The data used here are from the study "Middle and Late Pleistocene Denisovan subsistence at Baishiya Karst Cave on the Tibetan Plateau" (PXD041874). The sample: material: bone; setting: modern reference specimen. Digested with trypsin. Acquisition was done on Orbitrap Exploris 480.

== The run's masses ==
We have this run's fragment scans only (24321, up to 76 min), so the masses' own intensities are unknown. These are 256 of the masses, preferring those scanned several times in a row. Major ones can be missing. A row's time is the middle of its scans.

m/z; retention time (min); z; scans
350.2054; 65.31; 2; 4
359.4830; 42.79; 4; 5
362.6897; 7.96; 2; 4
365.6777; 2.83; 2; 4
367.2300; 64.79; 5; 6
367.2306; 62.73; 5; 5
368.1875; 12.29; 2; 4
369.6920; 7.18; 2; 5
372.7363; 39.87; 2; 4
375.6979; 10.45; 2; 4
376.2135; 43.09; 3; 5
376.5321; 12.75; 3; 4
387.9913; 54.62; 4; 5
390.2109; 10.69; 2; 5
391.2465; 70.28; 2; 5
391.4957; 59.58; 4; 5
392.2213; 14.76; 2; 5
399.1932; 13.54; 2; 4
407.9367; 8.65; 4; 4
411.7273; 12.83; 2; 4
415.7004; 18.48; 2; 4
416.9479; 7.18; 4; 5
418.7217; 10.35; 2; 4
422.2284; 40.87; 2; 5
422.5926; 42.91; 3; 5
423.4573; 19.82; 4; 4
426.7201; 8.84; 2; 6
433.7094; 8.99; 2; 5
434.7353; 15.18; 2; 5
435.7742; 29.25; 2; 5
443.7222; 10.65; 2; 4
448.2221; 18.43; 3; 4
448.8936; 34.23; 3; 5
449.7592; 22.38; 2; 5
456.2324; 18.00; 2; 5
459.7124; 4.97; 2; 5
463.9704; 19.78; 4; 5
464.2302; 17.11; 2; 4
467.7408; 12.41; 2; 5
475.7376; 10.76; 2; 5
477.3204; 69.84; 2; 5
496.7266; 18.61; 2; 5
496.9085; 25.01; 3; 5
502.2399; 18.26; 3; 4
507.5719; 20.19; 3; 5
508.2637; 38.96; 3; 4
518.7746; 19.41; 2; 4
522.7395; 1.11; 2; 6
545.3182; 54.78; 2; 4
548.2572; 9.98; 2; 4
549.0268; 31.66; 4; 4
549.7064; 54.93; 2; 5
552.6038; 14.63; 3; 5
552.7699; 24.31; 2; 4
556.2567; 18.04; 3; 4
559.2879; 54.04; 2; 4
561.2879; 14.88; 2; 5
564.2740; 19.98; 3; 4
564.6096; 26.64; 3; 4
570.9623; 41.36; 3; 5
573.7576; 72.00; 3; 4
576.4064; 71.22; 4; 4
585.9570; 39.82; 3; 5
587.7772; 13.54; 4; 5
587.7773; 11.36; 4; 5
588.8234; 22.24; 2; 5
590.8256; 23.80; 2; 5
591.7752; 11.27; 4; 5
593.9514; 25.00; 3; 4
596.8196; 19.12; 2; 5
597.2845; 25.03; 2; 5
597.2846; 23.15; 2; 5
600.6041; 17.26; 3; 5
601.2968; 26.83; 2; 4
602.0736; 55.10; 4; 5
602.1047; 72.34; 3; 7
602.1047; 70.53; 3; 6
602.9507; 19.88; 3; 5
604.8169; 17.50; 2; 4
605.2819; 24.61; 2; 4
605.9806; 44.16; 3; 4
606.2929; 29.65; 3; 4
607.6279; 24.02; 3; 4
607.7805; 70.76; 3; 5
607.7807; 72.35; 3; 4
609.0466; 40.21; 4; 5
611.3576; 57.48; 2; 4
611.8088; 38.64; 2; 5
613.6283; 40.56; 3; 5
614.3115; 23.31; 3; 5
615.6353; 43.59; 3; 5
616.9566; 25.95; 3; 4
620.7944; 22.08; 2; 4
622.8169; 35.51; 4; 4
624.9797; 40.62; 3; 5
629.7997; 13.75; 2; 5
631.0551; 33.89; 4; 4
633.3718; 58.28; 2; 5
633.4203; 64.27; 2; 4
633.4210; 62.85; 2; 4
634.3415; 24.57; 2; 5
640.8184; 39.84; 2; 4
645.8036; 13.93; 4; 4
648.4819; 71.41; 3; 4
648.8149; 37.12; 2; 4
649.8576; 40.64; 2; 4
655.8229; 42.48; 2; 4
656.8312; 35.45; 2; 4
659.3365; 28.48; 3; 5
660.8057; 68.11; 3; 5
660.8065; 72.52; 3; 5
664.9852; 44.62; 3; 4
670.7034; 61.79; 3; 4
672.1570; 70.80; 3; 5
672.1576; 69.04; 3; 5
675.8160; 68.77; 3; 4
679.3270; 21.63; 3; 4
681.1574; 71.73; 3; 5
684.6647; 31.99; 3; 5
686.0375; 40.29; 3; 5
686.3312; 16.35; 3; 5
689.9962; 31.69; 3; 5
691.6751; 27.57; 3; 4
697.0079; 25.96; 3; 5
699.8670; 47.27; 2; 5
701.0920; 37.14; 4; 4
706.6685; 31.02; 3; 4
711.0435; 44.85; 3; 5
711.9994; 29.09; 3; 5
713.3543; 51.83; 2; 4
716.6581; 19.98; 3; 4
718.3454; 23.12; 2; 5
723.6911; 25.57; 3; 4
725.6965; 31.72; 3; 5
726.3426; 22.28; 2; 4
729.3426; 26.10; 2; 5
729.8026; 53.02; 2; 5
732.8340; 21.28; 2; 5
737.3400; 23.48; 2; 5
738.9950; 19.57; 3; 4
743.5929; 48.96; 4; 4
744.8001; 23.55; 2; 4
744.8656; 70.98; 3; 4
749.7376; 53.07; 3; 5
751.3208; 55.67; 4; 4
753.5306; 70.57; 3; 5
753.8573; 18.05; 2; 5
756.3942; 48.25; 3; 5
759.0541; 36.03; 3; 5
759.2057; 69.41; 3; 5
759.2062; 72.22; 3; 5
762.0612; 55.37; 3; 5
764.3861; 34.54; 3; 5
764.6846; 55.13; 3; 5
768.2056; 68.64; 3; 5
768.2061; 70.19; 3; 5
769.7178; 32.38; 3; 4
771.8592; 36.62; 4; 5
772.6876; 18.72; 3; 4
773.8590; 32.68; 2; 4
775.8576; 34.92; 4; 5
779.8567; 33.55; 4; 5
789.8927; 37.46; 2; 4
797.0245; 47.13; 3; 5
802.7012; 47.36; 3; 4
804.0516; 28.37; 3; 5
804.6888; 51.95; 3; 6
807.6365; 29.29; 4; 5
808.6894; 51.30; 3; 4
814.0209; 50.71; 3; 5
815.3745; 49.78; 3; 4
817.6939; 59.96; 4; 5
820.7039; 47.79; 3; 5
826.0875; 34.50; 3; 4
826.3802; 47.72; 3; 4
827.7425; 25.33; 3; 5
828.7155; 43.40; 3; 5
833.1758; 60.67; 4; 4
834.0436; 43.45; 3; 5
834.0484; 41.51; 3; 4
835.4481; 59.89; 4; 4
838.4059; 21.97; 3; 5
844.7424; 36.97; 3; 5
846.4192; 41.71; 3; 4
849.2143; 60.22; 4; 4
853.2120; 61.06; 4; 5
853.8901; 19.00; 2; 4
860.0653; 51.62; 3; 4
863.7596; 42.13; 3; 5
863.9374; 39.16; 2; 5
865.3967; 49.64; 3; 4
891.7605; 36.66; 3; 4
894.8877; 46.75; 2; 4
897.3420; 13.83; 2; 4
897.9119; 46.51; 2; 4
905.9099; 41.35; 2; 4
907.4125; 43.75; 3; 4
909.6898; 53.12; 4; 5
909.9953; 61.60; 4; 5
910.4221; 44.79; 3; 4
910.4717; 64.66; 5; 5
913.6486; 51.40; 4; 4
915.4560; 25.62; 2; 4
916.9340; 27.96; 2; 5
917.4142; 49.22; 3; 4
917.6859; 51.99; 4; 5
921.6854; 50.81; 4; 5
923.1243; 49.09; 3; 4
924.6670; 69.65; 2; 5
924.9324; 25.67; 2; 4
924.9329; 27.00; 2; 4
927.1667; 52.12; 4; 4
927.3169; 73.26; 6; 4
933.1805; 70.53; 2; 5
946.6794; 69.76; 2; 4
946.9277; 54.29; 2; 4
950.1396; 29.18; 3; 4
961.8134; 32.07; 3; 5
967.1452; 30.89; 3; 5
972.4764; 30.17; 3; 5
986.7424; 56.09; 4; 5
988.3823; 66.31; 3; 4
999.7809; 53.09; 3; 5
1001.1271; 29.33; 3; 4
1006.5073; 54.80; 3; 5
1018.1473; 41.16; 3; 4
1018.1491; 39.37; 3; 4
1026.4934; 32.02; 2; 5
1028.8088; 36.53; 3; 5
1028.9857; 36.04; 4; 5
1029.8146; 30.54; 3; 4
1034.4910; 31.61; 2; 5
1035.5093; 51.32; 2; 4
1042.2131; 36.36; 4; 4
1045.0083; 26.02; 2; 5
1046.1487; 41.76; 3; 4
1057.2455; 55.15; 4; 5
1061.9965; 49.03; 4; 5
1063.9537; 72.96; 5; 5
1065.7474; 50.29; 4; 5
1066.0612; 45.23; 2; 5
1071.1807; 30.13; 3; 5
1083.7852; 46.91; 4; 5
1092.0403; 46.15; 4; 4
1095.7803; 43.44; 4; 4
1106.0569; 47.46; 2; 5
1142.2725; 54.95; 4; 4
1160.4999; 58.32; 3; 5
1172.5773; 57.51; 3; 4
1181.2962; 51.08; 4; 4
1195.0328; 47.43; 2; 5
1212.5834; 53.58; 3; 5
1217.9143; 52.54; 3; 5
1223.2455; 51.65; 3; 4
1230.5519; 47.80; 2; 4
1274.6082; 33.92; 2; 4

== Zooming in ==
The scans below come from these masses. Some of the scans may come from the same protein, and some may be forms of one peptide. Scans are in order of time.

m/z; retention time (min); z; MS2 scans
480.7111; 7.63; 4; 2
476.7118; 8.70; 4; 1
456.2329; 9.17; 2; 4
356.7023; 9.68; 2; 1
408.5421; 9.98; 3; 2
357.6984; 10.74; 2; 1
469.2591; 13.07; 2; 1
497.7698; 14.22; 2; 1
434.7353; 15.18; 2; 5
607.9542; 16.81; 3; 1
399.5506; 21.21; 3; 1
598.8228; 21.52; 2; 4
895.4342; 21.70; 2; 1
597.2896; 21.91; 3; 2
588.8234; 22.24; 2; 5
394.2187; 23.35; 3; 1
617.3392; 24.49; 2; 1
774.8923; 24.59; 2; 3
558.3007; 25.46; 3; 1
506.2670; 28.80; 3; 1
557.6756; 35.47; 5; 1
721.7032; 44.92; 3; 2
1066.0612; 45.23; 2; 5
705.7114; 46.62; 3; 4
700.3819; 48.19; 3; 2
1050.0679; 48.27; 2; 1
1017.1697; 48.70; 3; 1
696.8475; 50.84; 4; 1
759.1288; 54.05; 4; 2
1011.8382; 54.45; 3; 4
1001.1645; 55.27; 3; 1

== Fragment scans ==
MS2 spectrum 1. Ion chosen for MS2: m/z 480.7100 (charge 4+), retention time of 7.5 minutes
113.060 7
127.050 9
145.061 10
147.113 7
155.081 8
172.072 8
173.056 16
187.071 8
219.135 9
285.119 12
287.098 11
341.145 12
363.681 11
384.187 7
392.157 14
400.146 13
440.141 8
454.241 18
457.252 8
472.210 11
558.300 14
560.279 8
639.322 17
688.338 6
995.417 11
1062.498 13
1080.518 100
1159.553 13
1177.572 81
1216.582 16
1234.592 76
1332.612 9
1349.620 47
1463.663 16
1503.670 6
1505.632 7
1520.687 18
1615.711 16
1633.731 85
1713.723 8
Assigned peaks:
- 1080.518: y10
- 1633.731: y16
- 1177.572: y11
- 1234.592: y12
- 1349.620: y13
- 454.241: y4
- 1520.687: y15
- 639.322: y6
- 1463.663: y14
- 173.056: b2
- 1615.711: y16-H2O
- 1216.582: y12-H2O
- 1159.553: y11-H2O
- 1062.498: y10-H2O
- 400.146: b4
- 285.119: int(GNP(ox))
- 287.098: b3
- 145.061: a2
- 440.141: b5-NH3
- 172.072: int(GN)
- 155.081: int(GP)
- 147.113: y1
- 1503.670: y15-NH3
Shortlist:
  DGNP(ox)GNDGPP(ox)GRDGQP(ox)GHK [70%]

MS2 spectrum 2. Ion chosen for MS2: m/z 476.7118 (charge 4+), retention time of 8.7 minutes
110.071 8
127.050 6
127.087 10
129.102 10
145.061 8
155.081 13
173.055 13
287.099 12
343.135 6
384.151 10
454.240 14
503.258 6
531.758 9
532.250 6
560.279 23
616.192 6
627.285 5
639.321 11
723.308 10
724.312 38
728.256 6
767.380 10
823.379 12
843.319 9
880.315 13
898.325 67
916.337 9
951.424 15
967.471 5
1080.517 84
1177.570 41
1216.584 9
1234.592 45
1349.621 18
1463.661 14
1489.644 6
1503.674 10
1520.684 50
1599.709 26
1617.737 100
Assigned peaks:
- 1617.737: y16
- 1080.517: y10
- 1520.684: y15
- 1234.592: y12
- 1177.570: y11
- 1349.621: y13
- 454.240: y4
- 1463.661: y14
- 155.081: int(PG)
- 173.055: b2
- 287.099: b3
- 639.321: y6
- 129.102: y1-H2O
- 384.151: b4
- 127.087: int(PG-CO)
- 1216.584: y12-H2O
- 531.758: y10-H2O^2
- 110.071: imm(H)
- 145.061: a2
- 532.250: y10-NH3^2
- 627.285: int(P(ox)GRDGQ)
- 967.471: y9
Shortlist:
  DGNPGNDGPP(ox)GRDGQP(ox)GHK [70%]

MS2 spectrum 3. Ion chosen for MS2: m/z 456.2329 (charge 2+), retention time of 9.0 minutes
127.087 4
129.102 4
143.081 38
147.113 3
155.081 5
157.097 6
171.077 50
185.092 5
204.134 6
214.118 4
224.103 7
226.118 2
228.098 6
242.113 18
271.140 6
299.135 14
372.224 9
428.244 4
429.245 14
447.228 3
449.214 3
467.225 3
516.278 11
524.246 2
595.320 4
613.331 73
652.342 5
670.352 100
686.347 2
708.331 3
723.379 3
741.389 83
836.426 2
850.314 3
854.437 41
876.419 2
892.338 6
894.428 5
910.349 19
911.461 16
Assigned peaks:
- 670.352: y8
- 741.389: y9
- 613.331: y7
- 171.077: b2
- 854.437: y10
- 143.081: a2
- 242.113: b3
- 911.461: p
- 429.245: y5
- 299.135: b4
- 516.278: y6
- 372.224: y4
- 224.103: b3-H2O
- 157.097: int(P(ox)A-CO)
- 204.134: y2
- 271.140: a4
- 185.092: int(P(ox)A)
- 155.081: int(GP)
- 652.342: y8-H2O
- 127.087: int(GP-CO)
- 129.102: y1-H2O
- 214.118: a3
- 595.320: y7-H2O
- 467.225: int(PSGPAG)
- 147.113: y1
- 447.228: p-H2O^2
- 723.379: y9-H2O
- 708.331: b9
- 226.118: int(AGP)
- 836.426: y10-H2O
Shortlist:
  GP(ox)AGPSGPAGK [90%]

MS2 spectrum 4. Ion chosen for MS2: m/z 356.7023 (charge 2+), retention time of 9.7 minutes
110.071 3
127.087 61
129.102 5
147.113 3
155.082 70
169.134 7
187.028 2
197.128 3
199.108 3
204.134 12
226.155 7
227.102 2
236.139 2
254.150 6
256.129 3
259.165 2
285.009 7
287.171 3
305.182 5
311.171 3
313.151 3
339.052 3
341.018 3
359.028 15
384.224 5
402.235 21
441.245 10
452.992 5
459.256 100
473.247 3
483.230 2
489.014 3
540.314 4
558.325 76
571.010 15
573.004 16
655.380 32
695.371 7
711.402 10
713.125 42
Assigned peaks:
- 459.256: y5
- 558.325: y6
- 155.082: b2
- 127.087: a2
- 655.380: y7
- 402.235: y4
- 204.134: y2
- 441.245: y5-H2O
- 169.134: int(PV-CO)
- 226.155: a3
- 254.150: b3
- 305.182: y3
- 129.102: y1-H2O
- 384.224: y4-H2O
- 540.314: y6-H2O
- 256.129: int(GPT)
- 311.171: b4
- 197.128: int(PV)
- 147.113: y1
- 313.151: int(GPTG)
- 287.171: y3-H2O
- 199.108: int(PT)
- 236.139: b3-H2O
Shortlist:
  GPVGPTGK [99%]

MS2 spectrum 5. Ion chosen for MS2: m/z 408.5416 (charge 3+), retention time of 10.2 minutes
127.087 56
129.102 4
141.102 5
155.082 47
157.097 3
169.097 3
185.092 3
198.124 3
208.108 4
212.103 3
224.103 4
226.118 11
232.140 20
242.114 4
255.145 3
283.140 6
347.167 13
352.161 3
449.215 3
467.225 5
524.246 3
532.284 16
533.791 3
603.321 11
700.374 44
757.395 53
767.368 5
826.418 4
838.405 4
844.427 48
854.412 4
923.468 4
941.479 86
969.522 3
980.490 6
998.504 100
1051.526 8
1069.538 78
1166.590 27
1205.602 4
Assigned peaks:
- 998.504: y11
- 941.479: y10
- 1069.538: y12
- 127.087: a2
- 757.395: y8
- 844.427: y9
- 155.082: b2
- 700.374: y7
- 1166.590: y13
- 232.140: y2
- 532.284: y5
- 347.167: y3
- 226.118: b3
- 603.321: y6
- 1051.526: y12-H2O
- 980.490: y11-H2O
- 283.140: b4
- 467.225: b6
- 141.102: int(PA-CO)
- 242.114: int(GPS)
- 923.468: y10-H2O
- 224.103: int(GPS-H2O)
- 826.418: y9-H2O
- 208.108: b3-H2O
- 524.246: b7
- 157.097: int(PS-CO)
- 185.092: int(PS)
- 255.145: a4
- 449.215: b6-H2O
- 198.124: a3
- 169.097: int(PA)
Shortlist:
  GPAGPSGPAGKDGR [99%]

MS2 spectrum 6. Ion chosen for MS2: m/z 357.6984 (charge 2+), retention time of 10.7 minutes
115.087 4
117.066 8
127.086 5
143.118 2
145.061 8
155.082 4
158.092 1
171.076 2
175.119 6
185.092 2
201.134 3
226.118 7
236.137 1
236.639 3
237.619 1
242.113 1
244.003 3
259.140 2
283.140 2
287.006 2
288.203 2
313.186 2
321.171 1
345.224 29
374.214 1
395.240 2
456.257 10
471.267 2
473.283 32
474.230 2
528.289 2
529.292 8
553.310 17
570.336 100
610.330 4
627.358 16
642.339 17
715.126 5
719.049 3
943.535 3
Assigned peaks:
- 570.336: y5
- 473.283: y4
- 345.224: y3
- 553.310: y5-NH3
- 627.358: y6
- 456.257: y4-NH3
- 117.066: a2
- 145.061: b2
- 226.118: int(PQ)
- 175.119: y1
- 127.086: int(GP-CO)
- 155.082: int(GP)
- 610.330: y6-NH3
- 283.140: int(GPQ)
- 288.203: y2
- 242.113: b3
- 158.092: y1-NH3
Shortlist:
  SGPQGIR [99%]

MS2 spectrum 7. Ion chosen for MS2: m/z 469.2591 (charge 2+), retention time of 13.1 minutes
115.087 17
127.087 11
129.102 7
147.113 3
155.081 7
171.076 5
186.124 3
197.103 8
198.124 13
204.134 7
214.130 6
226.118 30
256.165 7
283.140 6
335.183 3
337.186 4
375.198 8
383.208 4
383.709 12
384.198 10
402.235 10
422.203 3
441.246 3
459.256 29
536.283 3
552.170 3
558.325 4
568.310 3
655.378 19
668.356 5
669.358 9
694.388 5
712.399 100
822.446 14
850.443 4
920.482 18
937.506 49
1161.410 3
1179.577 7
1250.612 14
Compared with scan 4, the neutral mass is about 225.11 Da heavier. Shared peaks include scan 4's y1, y2, y4, y5, y6 and y7. Moved by the same mass: that scan's b4 to 536.283 (b6 here).
Assigned peaks:
- 712.399: y8
- 937.506: p
- 226.118: b2
- 459.256: y5
- 655.378: y7
- 822.446: y9-H2O
- 198.124: a2
- 127.087: int(GP-CO)
- 402.235: y4
- 204.134: y2
- 155.081: int(GP)
- 129.102: y1-H2O
- 283.140: b3
- 694.388: y8-H2O
- 558.325: y6
- 536.283: b6
- 147.113: y1
- 441.246: y5-H2O
- 186.124: y2-H2O
Shortlist:
  PQGPVGPTGK [99%]

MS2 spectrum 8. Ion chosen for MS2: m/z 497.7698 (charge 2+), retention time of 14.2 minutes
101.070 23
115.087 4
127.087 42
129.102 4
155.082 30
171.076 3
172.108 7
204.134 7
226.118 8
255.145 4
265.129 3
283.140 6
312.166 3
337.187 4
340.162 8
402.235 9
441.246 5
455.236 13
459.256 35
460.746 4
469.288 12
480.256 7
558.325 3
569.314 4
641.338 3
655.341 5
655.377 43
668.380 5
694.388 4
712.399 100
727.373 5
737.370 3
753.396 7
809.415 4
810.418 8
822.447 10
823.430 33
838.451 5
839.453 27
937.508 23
Relative to scan 7, this peptide measures about 57.02 Da heavier. The peaks in common include scan 7's y2, y4, y5, y6, y7 and y8. Shifted by that mass: that scan's b2 to 283.140 (b3 here), b3 to 340.162 (b4 here).
Assigned peaks:
- 712.399: y8
- 655.377: y7
- 127.087: a2
- 459.256: y5
- 823.430: y9-NH3
- 155.082: b2
- 101.070: imm(Q)
- 937.508: y10
- 822.447: y9-H2O
- 402.235: y4
- 226.118: int(PQ)
- 340.162: b4
- 204.134: y2
- 283.140: b3
- 441.246: y5-H2O
- 129.102: y1-H2O
- 460.746: y10-NH3^2
- 694.388: y8-H2O
- 255.145: a3
- 265.129: b3-H2O
- 558.325: y6
- 312.166: a4
Shortlist:
  GPQGPVGPTGK [99%]

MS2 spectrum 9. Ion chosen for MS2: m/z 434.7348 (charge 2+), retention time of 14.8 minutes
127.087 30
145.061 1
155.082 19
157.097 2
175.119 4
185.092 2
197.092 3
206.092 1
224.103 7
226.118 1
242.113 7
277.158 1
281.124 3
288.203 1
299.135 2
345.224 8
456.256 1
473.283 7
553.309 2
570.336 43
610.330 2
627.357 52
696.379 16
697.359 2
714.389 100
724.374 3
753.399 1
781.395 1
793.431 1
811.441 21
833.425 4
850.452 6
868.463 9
Compared with scan 6, this peptide measures about 154.07 Da heavier. Shared peaks include that scan's y1, y2, y3, y4, y5 and y6. Moved by the same mass: scan 6's b2 to 299.135 (b4 here).
Assigned peaks:
- 714.389: y7
- 627.357: y6
- 570.336: y5
- 127.087: a2
- 811.441: y8
- 155.082: b2
- 696.379: y7-H2O
- 868.463: p
- 345.224: y3
- 224.103: b3-H2O
- 242.113: b3
- 473.283: y4
- 175.119: y1
- 281.124: b4-H2O
- 299.135: b4
- 610.330: y6-NH3
- 697.359: y7-NH3
- 185.092: int(PS)
- 157.097: int(PS-CO)
- 553.309: y5-NH3
- 145.061: int(SG)
- 226.118: int(PQ)
- 288.203: y2
- 456.256: y4-NH3
- 277.158: y5-NH3^2
- 793.431: y8-H2O
Shortlist:
  GPSGPQGIR [99%]

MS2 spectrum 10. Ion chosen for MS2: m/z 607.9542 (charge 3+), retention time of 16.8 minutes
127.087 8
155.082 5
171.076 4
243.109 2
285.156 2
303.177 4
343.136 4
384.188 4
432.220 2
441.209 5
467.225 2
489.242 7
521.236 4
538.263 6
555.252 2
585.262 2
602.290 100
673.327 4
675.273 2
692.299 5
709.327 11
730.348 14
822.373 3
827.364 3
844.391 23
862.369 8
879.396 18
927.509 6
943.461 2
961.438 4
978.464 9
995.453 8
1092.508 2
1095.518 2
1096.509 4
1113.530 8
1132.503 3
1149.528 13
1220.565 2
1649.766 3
Assigned peaks:
- 602.290: y6
- 844.391: y9
- 879.396: b10
- 730.348: y8
- 1149.528: b13
- 709.327: b8
- 978.464: b11
- 127.087: a2
- 862.369: b10-NH3
- 1113.530: y12
- 489.242: y5
- 538.263: b6
- 692.299: b8-NH3
- 155.082: b2
- 441.209: int(P(ox)GNVG)
- 1096.509: y12-NH3
- 384.188: int(P(ox)GNV)
- 171.076: int(P(ox)G)
- 521.236: b6-NH3
- 673.327: y7
- 303.177: y3
- 961.438: b11-NH3
- 827.364: y9-NH3
- 1132.503: b13-NH3
- 1649.766: y18-H2O
- 822.373: b9
- 555.252: int(P(ox)GNVGN)
- 1092.508: b12
- 585.262: y6-NH3
- 1095.518: y12-H2O
- 243.109: int(NGA)
- 432.220: y4
- 1220.565: b14
- 943.461: y10
Shortlist:
  GPP(ox)GNVGNP(ox)GVNGAP(ox)GEAGR [70%]

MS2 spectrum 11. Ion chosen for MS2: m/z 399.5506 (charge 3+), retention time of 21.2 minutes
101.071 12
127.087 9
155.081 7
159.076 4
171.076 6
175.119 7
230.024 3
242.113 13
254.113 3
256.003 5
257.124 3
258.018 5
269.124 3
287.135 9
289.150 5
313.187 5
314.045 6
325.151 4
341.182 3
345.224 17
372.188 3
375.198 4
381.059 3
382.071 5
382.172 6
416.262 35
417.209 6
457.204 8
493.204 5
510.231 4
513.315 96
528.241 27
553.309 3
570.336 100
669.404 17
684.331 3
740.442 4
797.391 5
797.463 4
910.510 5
Assigned peaks:
- 570.336: y6
- 513.315: y5
- 416.262: y4
- 528.241: b6
- 345.224: y3
- 669.404: y7
- 242.113: int(QP(ox))
- 101.071: imm(Q)
- 287.135: b3
- 127.087: int(GP-CO)
- 457.204: b5
- 175.119: y1
- 155.081: int(GP)
- 382.172: b4-H2O
- 171.076: int(P(ox)G)
- 910.510: y10
- 797.463: y9
- 510.231: b6-H2O
- 740.442: y8
- 159.076: b2
- 341.182: int(P(ox)GAV)
- 269.124: b3-H2O
- 553.309: y6-NH3
- 684.331: b8
Shortlist:
  TGQP(ox)GAVGPAGIR [90%]

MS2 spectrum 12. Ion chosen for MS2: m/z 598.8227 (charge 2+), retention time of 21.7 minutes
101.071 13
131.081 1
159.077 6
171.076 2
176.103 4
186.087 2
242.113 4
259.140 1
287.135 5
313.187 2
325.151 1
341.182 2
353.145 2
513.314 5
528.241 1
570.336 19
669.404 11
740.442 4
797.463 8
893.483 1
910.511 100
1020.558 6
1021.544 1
The same neutral mass as scan 11, at another charge and at about the same time. Recurring here: that scan's b3, b6, y5, y6, y7, y8, y9 and y10.
Assigned peaks:
- 910.511: y10
- 570.336: y6
- 101.071: imm(Q)
- 669.404: y7
- 797.463: y9
- 159.077: b2
- 287.135: b3
- 513.314: y5
- 740.442: y8
- 242.113: int(QP(ox))
- 341.182: int(P(ox)GAV)
- 171.076: int(P(ox)G)
- 186.087: int(GQ)
- 893.483: y10-NH3
- 259.140: a3
- 1021.544: y11-NH3
- 131.081: a2
- 528.241: b6
Shortlist:
  TGQP(ox)GAVGPAGIR [90%]

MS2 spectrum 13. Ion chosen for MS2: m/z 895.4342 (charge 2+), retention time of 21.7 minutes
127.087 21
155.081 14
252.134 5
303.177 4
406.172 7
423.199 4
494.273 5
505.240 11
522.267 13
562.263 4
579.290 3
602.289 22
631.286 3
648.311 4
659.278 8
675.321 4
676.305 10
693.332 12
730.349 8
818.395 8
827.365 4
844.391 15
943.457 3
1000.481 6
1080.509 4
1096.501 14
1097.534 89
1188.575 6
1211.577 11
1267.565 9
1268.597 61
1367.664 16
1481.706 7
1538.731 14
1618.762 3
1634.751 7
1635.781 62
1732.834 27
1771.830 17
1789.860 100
Assigned peaks:
- 1789.860: p
- 1097.534: y12
- 1635.781: y18
- 1268.597: y14
- 1732.834: y19
- 602.289: y6
- 127.087: a2
- 1367.664: y15
- 844.391: y9
- 155.081: b2
- 1538.731: y17
- 522.267: b6
- 693.332: b8
- 1211.577: y13
- 505.240: b6-NH3
- 676.305: b8-NH3
- 818.395: y18^2
- 730.349: y8
- 1481.706: y16
- 406.172: b5-NH3
- 1188.575: b14
- 1000.481: y11
- 494.273: a6
- 252.134: b3
- 1080.509: y12-NH3
- 303.177: y3
- 675.321: b8-H2O
- 423.199: b5
- 562.263: b7-NH3
- 827.365: y9-NH3
- 579.290: b7
- 943.457: y10
- 1618.762: y18-NH3
Shortlist:
  GPPGNVGNPGVNGAP(ox)GEAGR [75%]

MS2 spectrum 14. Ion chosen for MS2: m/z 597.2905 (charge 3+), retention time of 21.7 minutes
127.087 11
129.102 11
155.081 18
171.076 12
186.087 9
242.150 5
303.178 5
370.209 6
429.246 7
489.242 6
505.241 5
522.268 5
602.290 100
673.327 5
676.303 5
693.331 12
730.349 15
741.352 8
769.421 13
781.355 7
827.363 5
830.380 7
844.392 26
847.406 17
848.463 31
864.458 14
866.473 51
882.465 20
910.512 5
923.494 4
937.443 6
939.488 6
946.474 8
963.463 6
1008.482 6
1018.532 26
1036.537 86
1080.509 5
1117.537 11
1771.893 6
Assigned peaks:
- 602.290: y6
- 844.392: y9
- 155.081: b2
- 847.406: b10
- 730.349: y8
- 171.076: int(P(ox)G)
- 693.331: b8
- 127.087: a2
- 1117.537: b13
- 946.474: b11
- 741.352: y16^2
- 830.380: b10-NH3
- 489.242: y5
- 676.303: b8-NH3
- 522.268: b6
- 1080.509: y12-NH3
- 303.178: y3
- 827.363: y9-NH3
- 505.241: b6-NH3
- 673.327: y7
Shortlist:
  GPPGNVGNPGVNGAP(ox)GEAGR [90%]

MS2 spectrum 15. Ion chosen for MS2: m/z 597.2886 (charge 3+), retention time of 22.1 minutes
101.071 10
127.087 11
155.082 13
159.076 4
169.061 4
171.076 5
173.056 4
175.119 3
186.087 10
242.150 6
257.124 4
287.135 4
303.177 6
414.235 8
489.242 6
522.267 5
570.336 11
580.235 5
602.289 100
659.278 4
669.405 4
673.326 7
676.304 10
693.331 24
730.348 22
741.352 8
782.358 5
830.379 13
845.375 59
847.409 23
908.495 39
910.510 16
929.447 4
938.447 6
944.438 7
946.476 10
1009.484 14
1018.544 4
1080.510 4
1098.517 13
The same precursor as scan 14 and at about the same time. The peaks in common include scan 14's b10, b11, y3, y5, y6, y7, y8 and y16^2.
Assigned peaks:
- 602.289: y6
- 693.331: b8
- 847.409: b10
- 730.348: y8
- 830.379: b10-NH3
- 155.082: b2
- 127.087: a2
- 946.476: b11
- 676.304: b8-NH3
- 741.352: y16^2
- 673.326: y7
- 489.242: y5
- 303.177: y3
- 522.267: b6
- 171.076: int(P(ox)G)
- 1080.510: y12-NH3
- 929.447: b11-NH3
- 175.119: y1
Shortlist:
  GPPGNVGNPGVNGAP(ox)GEAGR [90%]

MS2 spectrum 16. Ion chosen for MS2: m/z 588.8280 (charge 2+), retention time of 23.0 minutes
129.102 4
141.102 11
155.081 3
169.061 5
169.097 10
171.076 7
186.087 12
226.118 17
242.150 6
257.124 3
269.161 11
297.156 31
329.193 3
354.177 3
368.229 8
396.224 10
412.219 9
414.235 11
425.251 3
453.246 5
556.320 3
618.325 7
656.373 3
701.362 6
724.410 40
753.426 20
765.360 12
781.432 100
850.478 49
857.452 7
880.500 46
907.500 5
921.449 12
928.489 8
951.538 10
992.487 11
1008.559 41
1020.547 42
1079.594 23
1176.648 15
Assigned peaks:
- 781.432: y9
- 880.500: y10
- 1008.559: y12
- 724.410: y8
- 297.156: b4
- 1079.594: y13
- 226.118: b3
- 1176.648: p
- 141.102: a2
- 269.161: a4
- 169.097: b2
- 951.538: y11
- 396.224: b5
- 368.229: a5
- 453.246: b6
- 556.320: y6
- 425.251: a6
- 155.081: int(GP)
- 329.193: y3
Shortlist:
  PAGAVGPAGAVGPR [99%]

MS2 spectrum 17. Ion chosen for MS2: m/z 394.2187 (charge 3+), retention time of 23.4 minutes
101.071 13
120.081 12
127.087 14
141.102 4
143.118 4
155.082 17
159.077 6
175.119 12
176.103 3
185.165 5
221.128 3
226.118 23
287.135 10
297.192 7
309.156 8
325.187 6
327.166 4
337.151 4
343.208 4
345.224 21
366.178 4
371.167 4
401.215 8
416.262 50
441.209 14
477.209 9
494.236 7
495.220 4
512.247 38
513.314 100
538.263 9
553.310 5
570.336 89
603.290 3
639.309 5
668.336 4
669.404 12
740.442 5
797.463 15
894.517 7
Relative to scan 11, the neutral mass is about 16.00 Da lighter. Shared peaks include that scan's y1, y3, y4, y5, y6, y7, y8 and y9. Moved by the same mass: scan 11's b5 to 441.209, b6 to 512.247, b8 to 668.336, y10 to 894.517.
Assigned peaks:
- 513.314: y5
- 570.336: y6
- 416.262: y4
- 512.247: b6
- 226.118: int(QP)
- 345.224: y3
- 155.082: int(PG)
- 797.463: y9
- 127.087: int(PG-CO)
- 441.209: b5
- 101.071: imm(Q)
- 669.404: y7
- 175.119: y1
- 287.135: b3
- 494.236: b6-H2O
- 894.517: y10
- 159.077: b2
- 325.187: int(PGAV)
- 740.442: y8
- 553.310: y6-NH3
- 495.220: b6-NH3
- 668.336: b8
- 366.178: b4-H2O
Shortlist:
  TGQPGAVGPAGIR [99%]

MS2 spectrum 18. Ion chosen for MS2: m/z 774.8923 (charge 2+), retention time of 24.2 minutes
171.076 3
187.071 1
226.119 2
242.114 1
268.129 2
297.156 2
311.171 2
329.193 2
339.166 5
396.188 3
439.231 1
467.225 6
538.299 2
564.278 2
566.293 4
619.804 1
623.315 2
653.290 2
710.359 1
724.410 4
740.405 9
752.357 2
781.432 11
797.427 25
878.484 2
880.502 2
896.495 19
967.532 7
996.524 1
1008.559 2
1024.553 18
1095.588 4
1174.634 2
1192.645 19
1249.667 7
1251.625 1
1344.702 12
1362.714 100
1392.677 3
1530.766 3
Assigned peaks:
- 1362.714: y16
- 797.427: y9
- 1192.645: y14
- 896.495: y10
- 1024.553: y12
- 740.405: y8
- 967.532: y11
- 1249.667: y15
- 467.225: int(P(ox)GPAGA)
- 339.166: int(P(ox)GPA)
- 1095.588: y13
- 396.188: int(P(ox)GPAG)
- 171.076: int(P(ox)G)
- 329.193: y3
- 268.129: int(P(ox)GP)
- 297.156: int(PAGA)
- 226.119: int(GPA)
- 653.290: b8
- 752.357: b9
- 242.114: int(GP(ox)A)
- 187.071: b2
Shortlist:
  GEP(ox)GPAGAVGP(ox)AGAVGPR [70%]

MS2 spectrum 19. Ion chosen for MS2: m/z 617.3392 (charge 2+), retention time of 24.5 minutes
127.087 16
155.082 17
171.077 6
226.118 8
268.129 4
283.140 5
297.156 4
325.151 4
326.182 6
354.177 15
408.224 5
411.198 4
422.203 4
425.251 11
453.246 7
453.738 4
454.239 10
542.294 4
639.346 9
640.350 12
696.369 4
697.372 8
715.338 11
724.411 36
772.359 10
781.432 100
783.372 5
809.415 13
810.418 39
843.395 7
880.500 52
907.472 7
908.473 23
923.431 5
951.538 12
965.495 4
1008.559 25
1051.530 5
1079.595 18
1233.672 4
Against scan 16, this peptide measures about 57.02 Da heavier. Shared peaks include that scan's y8, y9, y10, y11, y12 and y13. Moved by the same mass: scan 16's b2 to 226.118 (b3 here), b3 to 283.140 (b4 here), b4 to 354.177 (b5 here), b5 to 453.246 (b6 here).
Assigned peaks:
- 781.432: y9
- 880.500: y10
- 724.411: y8
- 1008.559: y12
- 1079.595: y13
- 155.082: b2
- 127.087: a2
- 354.177: b5
- 951.538: y11
- 425.251: a6
- 226.118: b3
- 453.246: b6
- 326.182: a5
- 283.140: b4
- 1233.672: p
- 297.156: int(PAGA)
Shortlist:
  GPAGAVGPAGAVGPR [90%]

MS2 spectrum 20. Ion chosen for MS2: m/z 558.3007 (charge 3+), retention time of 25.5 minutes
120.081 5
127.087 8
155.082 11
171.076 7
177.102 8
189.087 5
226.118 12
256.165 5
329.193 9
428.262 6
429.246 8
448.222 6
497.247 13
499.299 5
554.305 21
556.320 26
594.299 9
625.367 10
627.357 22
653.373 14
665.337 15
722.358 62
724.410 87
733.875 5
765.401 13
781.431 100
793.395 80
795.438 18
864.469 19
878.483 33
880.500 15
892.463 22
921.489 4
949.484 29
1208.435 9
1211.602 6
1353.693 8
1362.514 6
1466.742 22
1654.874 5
Against scan 19, the neutral mass is about 439.22 Da heavier. Shared peaks include scan 19's y8, y9 and y10. Shifted by that mass: scan 19's b2 to 594.299 (b6 here), b3 to 665.337 (b7 here), b4 to 722.358 (b8 here), b5 to 793.395 (b9 here), b6 to 892.463 (b10 here).
Assigned peaks:
- 781.431: y9
- 724.410: y8
- 793.395: b9
- 722.358: b8
- 949.484: b11
- 556.320: y6
- 627.357: y7
- 892.463: b10
- 864.469: a10
- 665.337: b7
- 880.500: y10
- 497.247: b5
- 765.401: a9
- 226.118: int(GPA)
- 155.082: int(PG)
- 594.299: b6
- 329.193: y3
- 127.087: int(PG-CO)
- 428.262: y4
- 499.299: y5
- 921.489: a11
Shortlist:
  RGEPGPAGAVGPAGAVGPR [99%]

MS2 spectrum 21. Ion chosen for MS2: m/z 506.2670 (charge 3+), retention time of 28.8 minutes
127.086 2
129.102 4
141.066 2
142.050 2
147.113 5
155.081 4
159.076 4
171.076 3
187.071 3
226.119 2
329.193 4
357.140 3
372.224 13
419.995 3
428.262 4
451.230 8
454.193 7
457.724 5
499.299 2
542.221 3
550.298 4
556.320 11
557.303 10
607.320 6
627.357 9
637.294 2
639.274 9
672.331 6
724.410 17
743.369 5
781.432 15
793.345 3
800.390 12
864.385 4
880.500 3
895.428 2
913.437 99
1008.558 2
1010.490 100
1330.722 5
Relative to scan 20, this peptide measures about 156.10 Da lighter. Shared peaks include that scan's y3, y4, y5, y6, y7, y8, y9 and y10. Moved by the same mass: scan 20's b9 to 637.294 (b8 here).
Assigned peaks:
- 724.410: y8
- 781.432: y9
- 556.320: y6
- 627.357: y7
- 451.230: int(PGPAGA)
- 1330.722: y16
- 428.262: y4
- 329.193: y3
- 159.076: a2
- 880.500: y10
- 187.071: b2
- 226.119: int(GPA)
- 637.294: b8
- 1008.558: y12
- 499.299: y5
Shortlist:
  GEPGPAGAVGPAGAVGPR [99%]

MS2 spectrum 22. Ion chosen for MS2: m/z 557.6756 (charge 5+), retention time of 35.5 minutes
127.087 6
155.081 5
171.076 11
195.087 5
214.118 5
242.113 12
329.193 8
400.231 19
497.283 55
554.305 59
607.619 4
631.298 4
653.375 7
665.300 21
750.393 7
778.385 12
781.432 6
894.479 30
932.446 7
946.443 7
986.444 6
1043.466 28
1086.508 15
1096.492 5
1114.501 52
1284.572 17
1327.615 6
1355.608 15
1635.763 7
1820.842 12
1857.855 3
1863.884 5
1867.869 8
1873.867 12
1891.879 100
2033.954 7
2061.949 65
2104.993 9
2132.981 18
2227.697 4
Assigned peaks:
- 554.305: y6
- 497.283: y5
- 665.300: b7
- 400.231: y4
- 778.385: b8
- 329.193: y3
- 653.375: y7
- 750.393: a8
- 127.087: int(PG-CO)
- 195.087: b2
- 155.081: int(PG)
Shortlist:
  GHN(deam)GLQGLPGLAGHHGDQ(deam)GAPGTVGPAGPR [60%]
  GHNGLQ(deam)GLPGLAGHHGDQ(deam)GAPGTVGPAGPR [15%]
  GHN(deam)GLQGLPGLAGHHGDQGAPGTVGPAGPR at M+1 [10%]

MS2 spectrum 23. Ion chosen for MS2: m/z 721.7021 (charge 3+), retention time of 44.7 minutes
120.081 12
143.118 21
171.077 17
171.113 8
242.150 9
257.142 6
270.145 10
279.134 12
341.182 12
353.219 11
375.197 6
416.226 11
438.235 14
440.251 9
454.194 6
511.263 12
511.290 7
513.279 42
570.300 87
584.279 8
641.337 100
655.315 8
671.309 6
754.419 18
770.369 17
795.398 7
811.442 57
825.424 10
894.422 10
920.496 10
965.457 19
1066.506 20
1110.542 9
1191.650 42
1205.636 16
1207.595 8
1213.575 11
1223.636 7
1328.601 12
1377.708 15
Assigned peaks: none
Shortlist: unassigned

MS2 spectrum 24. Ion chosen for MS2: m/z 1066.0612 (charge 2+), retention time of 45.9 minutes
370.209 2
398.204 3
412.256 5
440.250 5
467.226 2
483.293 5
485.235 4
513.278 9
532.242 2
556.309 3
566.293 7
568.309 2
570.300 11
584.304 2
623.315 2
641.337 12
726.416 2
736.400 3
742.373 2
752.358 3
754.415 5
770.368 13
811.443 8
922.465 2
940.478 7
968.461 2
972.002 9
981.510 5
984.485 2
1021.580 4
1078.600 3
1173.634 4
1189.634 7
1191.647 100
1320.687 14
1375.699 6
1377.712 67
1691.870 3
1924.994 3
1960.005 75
Assigned peaks:
- 1191.647: y13
- 1377.712: b16
- 1320.687: b15
- 641.337: y7
- 570.300: y6
- 972.002: y22-H2O^2
- 513.278: y5
- 940.478: b11
- 440.250: b5
- 412.256: a5
- 754.415: b9
- 485.235: int(P(ox)GVAGS)
- 1021.580: y11
- 398.204: int(P(ox)GVAG)
- 1691.870: y19
- 736.400: b9-H2O
- 1078.600: y12
- 726.416: a9
- 568.309: b7
- 922.465: b11-H2O
Shortlist:
  GLP(ox)GVAGSVGEP(ox)GPLGIAGPP(ox)GAR [65%]

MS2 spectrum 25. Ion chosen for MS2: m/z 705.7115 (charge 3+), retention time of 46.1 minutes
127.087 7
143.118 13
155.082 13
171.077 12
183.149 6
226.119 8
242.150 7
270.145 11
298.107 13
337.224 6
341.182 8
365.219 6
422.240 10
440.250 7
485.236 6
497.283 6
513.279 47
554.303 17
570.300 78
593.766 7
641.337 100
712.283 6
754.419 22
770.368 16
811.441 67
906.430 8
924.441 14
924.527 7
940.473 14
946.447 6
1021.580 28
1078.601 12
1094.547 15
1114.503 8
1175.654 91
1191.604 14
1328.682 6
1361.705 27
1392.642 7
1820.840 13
Assigned peaks:
- 641.337: y7
- 1175.654: y13
- 570.300: y6
- 513.279: y5
- 1021.580: y11
- 1361.705: b16
- 1094.547: b13
- 1191.604: b14
- 940.473: b11
- 143.118: a2
- 155.082: int(PG)
- 171.077: int(P(ox)G)
- 1078.601: y12
- 270.145: int(P(ox)GV)
- 422.240: b5-H2O
- 226.119: int(AGP)
- 341.182: b4
- 924.527: y10
- 242.150: int(GIA)
- 440.250: b5
- 127.087: int(PG-CO)
- 485.236: int(P(ox)GVAGS)
- 365.219: int(PGPL)
Shortlist:
  GLP(ox)GVAGSVGEPGPLGIAGPP(ox)GAR [65%]

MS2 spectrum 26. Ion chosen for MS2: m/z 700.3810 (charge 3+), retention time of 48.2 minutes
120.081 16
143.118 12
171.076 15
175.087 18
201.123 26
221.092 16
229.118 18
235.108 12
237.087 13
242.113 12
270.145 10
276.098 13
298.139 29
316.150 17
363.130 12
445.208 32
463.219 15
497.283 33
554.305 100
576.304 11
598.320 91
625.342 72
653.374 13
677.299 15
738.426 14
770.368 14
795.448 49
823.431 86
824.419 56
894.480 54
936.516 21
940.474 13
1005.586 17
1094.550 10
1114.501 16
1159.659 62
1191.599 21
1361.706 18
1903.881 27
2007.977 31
Assigned peaks:
- 554.305: y6
- 625.342: y7
- 1159.659: y13
- 795.448: y9
- 497.283: y5
- 1191.599: b14
- 1361.706: b16
- 1005.586: y11
- 738.426: y8
- 940.474: b11
- 143.118: a2
- 270.145: int(P(ox)GV)
- 1094.550: b13
Shortlist:
  GLP(ox)GVAGSVGEPGPLGIAGPPGAR [30%]

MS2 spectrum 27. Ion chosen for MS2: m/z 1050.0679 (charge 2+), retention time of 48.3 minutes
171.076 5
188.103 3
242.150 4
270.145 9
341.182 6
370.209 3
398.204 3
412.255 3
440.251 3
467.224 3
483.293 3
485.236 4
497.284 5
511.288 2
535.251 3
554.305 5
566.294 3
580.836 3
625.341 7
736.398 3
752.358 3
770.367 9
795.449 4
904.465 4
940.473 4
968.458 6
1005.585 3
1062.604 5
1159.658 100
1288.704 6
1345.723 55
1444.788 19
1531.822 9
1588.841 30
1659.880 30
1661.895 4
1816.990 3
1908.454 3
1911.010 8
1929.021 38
Assigned peaks:
- 1159.658: y13
- 1345.723: y15
- 1929.021: y22
- 1659.880: y19
- 1588.841: y18
- 1444.788: y16
- 1531.822: y17
- 270.145: int(P(ox)GV)
- 1911.010: y22-H2O
- 625.341: y7
- 1288.704: y14
- 341.182: b4
- 554.305: y6
- 1062.604: y12
- 497.284: y5
- 171.076: int(P(ox)G)
- 795.449: y9
- 242.150: int(GIA)
- 485.236: int(P(ox)GVAGS)
- 940.473: b11
- 440.251: b5
- 1005.585: y11
- 483.293: a6
- 412.255: a5
- 398.204: int(P(ox)GVAG)
- 736.398: b9-H2O
- 511.288: b6
Shortlist:
  GLP(ox)GVAGSVGEPGPLGIAGPPGAR [75%]

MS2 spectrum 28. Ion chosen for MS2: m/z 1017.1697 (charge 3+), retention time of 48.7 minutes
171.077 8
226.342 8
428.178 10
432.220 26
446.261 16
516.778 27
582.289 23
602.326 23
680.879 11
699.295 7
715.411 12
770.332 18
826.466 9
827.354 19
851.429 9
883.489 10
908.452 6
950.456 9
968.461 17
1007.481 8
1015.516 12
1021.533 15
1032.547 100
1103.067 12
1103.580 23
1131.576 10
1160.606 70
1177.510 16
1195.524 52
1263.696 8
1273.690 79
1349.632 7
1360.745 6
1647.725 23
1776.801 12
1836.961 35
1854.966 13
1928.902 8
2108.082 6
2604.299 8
Assigned peaks:
- 1032.547: y10
- 1273.690: y13
- 1160.606: y12
- 1195.524: b14
- 1836.961: y19-H2O
- 516.778: y10^2
- 432.220: y4
- 1103.580: y11
- 602.326: y6
- 582.289: int(P(ox)GP(ox)QGL)
- 827.354: b10
- 770.332: b9
- 1177.510: b14-H2O
- 1854.966: y19
- 715.411: y7
- 1776.801: b20
- 1103.067: y23-H2O^2
- 1015.516: y10-NH3
- 428.178: b5
- 1131.576: y24-H2O^2
- 2604.299: y28-H2O
- 1928.902: b22-H2O
- 171.077: int(P(ox)G)
- 699.295: b8
- 2108.082: y22-H2O
Shortlist:
  GPSGEP(ox)GTAGPP(ox)GTP(ox)GP(ox)QGLLGAP(ox)GFLGLP(ox)GSR [35%]

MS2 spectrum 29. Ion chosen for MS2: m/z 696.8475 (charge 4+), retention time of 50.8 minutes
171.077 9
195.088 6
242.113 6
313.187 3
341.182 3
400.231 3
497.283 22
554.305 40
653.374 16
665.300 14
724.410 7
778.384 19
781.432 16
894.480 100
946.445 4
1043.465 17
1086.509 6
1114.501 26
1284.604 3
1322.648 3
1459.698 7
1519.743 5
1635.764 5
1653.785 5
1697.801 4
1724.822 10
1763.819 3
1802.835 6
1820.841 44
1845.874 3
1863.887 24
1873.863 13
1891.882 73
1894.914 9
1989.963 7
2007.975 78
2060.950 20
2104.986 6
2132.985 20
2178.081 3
Assigned peaks:
- 554.305: y6
- 497.283: y5
- 778.384: b8
- 653.374: y7
- 665.300: b7
- 195.088: b2
- 400.231: y4
Shortlist:
  GHN(deam)GLQGLPGLAGHHGDQGAPGTVGPAGPR at M+1 [50%]
  GHN(deam)GLQGLPGLAGHHGDQ(deam)GAPGTVGPAGPR [5%]

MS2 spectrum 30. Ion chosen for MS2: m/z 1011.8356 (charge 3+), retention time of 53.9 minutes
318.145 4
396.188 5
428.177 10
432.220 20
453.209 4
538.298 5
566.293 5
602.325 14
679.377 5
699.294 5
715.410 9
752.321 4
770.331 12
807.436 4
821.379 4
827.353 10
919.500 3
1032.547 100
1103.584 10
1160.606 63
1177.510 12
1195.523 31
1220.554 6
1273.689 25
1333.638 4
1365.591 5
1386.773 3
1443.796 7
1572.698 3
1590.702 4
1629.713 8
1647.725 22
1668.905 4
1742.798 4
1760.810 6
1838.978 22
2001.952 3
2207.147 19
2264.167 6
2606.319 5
Assigned peaks:
- 1032.547: y10
- 1160.606: y12
- 1195.523: b14
- 1273.689: y13
- 1647.725: b19
- 1838.978: y19
- 432.220: y4
- 2207.147: y23
- 602.325: y6
- 1177.510: b14-H2O
- 770.331: b9
- 827.353: b10
- 1103.584: y11
- 428.177: b5
- 715.410: y7
- 1629.713: b19-H2O
- 1443.796: y15
- 2264.167: y24
- 1760.810: b20
- 566.293: int(P(ox)GPQGL)
- 1365.591: b16
- 2606.319: y28
- 699.294: b8
- 396.188: int(P(ox)GPQ)
- 453.209: int(P(ox)GPQG)
- 1590.702: b18
- 1668.905: y17
- 1742.798: b20-H2O
- 318.145: int(P(ox)GF)
- 752.321: b9-H2O
- 1386.773: y14
- 2001.952: b23
- 919.500: y9
- 1572.698: b18-H2O
Shortlist:
  GPSGEP(ox)GTAGPP(ox)GTP(ox)GPQGLLGAP(ox)GFLGLP(ox)GSR [65%]

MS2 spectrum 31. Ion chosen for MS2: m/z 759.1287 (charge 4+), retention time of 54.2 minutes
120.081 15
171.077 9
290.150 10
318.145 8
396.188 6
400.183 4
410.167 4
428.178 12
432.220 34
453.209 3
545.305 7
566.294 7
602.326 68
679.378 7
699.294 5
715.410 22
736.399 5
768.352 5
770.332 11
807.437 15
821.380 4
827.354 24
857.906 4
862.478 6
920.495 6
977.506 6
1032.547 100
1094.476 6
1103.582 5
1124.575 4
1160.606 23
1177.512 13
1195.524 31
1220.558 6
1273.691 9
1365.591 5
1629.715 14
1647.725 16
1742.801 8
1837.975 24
Assigned peaks:
- 1032.547: y10
- 602.326: y6
- 432.220: y4
- 1195.524: b14
- 827.354: b10
- 1160.606: y12
- 715.410: y7
- 1647.725: b19
- 120.081: imm(F)
- 1629.715: b19-H2O
- 1177.512: b14-H2O
- 428.178: b5
- 770.332: b9
- 171.077: int(P(ox)G)
- 1273.691: y13
- 1742.801: b20-H2O
- 318.145: int(P(ox)GF)
- 545.305: y5
- 566.294: int(P(ox)GPQGL)
- 1094.476: b13
- 396.188: int(P(ox)GPQ)
- 862.478: y8
- 699.294: b8
- 1365.591: b16
- 1103.582: y11
- 400.183: a5
- 410.167: b5-H2O
- 453.209: int(P(ox)GPQG)
Shortlist:
  GPSGEP(ox)GTAGPP(ox)GTP(ox)GPQGLLGAP(ox)GFLGLP(ox)GSR [65%]

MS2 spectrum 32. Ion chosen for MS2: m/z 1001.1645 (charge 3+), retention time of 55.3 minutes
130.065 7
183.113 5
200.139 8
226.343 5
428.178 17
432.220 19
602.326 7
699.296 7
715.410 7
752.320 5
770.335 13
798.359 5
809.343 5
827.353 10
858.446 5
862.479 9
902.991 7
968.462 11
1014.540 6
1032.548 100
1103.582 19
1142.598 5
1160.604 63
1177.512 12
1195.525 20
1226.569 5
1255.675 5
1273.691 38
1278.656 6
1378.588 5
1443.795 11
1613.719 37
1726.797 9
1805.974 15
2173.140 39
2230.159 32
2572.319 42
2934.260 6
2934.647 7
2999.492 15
Assigned peaks:
- 1032.548: y10
- 1160.604: y12
- 1273.691: y13
- 1103.582: y11
- 432.220: y4
- 428.178: b5
- 770.335: b9
- 1443.795: y15
- 827.353: b10
- 862.479: y8
- 602.326: y6
- 699.296: b8
- 902.991: y19-H2O^2
- 715.410: y7
- 1014.540: y10-H2O
- 1278.656: y28-H2O^2
- 1142.598: y12-H2O
- 1255.675: y13-H2O
- 752.320: b9-H2O
- 809.343: b10-H2O
Shortlist:
  GPSGEP(ox)GTAGPPGTPGPQGLLGAP(ox)GFLGLP(ox)GSR [40%]

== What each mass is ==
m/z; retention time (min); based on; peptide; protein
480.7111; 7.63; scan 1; DGNP(ox)GNDGPP(ox)GRDGQP(ox)GHK (uncertain); COL1A2, if the peptide is right
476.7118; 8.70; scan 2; DGNPGNDGPP(ox)GRDGQP(ox)GHK (uncertain); COL1A2, if the peptide is right
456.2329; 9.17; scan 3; GP(ox)AGPSGPAGK; COL1A2
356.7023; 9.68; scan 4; GPVGPTGK; COL1A2
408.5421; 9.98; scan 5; GPAGPSGPAGKDGR; COL1A2
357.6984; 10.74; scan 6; SGPQGIR; COL1A2
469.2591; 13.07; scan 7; PQGPVGPTGK; COL1A2
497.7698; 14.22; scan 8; GPQGPVGPTGK; COL1A2
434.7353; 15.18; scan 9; GPSGPQGIR; COL1A2
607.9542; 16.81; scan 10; GPP(ox)GNVGNP(ox)GVNGAP(ox)GEAGR (uncertain); COL1A2, if the peptide is right
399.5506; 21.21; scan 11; TGQP(ox)GAVGPAGIR; COL1A2
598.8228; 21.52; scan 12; TGQP(ox)GAVGPAGIR; COL1A2
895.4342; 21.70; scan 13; GPPGNVGNPGVNGAP(ox)GEAGR (uncertain); COL1A2, if the peptide is right
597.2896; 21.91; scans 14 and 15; GPPGNVGNPGVNGAP(ox)GEAGR; COL1A2
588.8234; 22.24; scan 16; PAGAVGPAGAVGPR; COL1A2
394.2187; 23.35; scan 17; TGQPGAVGPAGIR; COL1A2
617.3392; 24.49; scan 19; GPAGAVGPAGAVGPR; COL1A2
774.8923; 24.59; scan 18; GEP(ox)GPAGAVGP(ox)AGAVGPR (uncertain); COL1A2, if the peptide is right
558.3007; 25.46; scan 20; RGEPGPAGAVGPAGAVGPR; COL1A2
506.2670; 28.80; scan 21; GEPGPAGAVGPAGAVGPR; COL1A2
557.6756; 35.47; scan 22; GHN(deam)GLQGLPGLAGHHGDQ(deam)GAPGTVGPAGPR (modification uncertain); COL1A2
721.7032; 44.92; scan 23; unlabelled; -
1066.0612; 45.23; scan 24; GLP(ox)GVAGSVGEP(ox)GPLGIAGPP(ox)GAR (uncertain); COL1A2, if the peptide is right
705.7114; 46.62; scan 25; GLP(ox)GVAGSVGEPGPLGIAGPP(ox)GAR (uncertain); COL1A2, if the peptide is right
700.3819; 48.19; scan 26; GLP(ox)GVAGSVGEPGPLGIAGPPGAR (only a guess); COL1A2, if the peptide is right
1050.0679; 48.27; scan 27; GLP(ox)GVAGSVGEPGPLGIAGPPGAR (uncertain); COL1A2, if the peptide is right
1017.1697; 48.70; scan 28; GPSGEP(ox)GTAGPP(ox)GTP(ox)GP(ox)QGLLGAP(ox)GFLGLP(ox)GSR (only a guess); COL1A2, if the peptide is right
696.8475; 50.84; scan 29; GHN(deam)GLQGLPGLAGHHGDQGAPGTVGPAGPR at M+1 (uncertain); COL1A2, if the peptide is right
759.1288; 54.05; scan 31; GPSGEP(ox)GTAGPP(ox)GTP(ox)GPQGLLGAP(ox)GFLGLP(ox)GSR (uncertain); COL1A2, if the peptide is right
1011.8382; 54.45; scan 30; GPSGEP(ox)GTAGPP(ox)GTP(ox)GPQGLLGAP(ox)GFLGLP(ox)GSR (uncertain); COL1A2, if the peptide is right
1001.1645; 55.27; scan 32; GPSGEP(ox)GTAGPPGTPGPQGLLGAP(ox)GFLGLP(ox)GSR (only a guess); COL1A2, if the peptide is right

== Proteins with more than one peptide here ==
- Scans 3, 4, 5, 6, 7, 8, 9, 11, 12, 14, 15, 16, 17, 19, 20, 21 and 22: 14 peptides of Collagen type I alpha 2 chain (COL1A2, A0A8C6E6G6, Moschus moschiferus). These scans cover residues 905-924, 962-972, 976-1003 and 1022-1078 of its 1364 residues. Scans 1, 2, 10, 13, 18, 24, 25, 26, 27, 28, 29, 30, 31 and 32 may belong here too.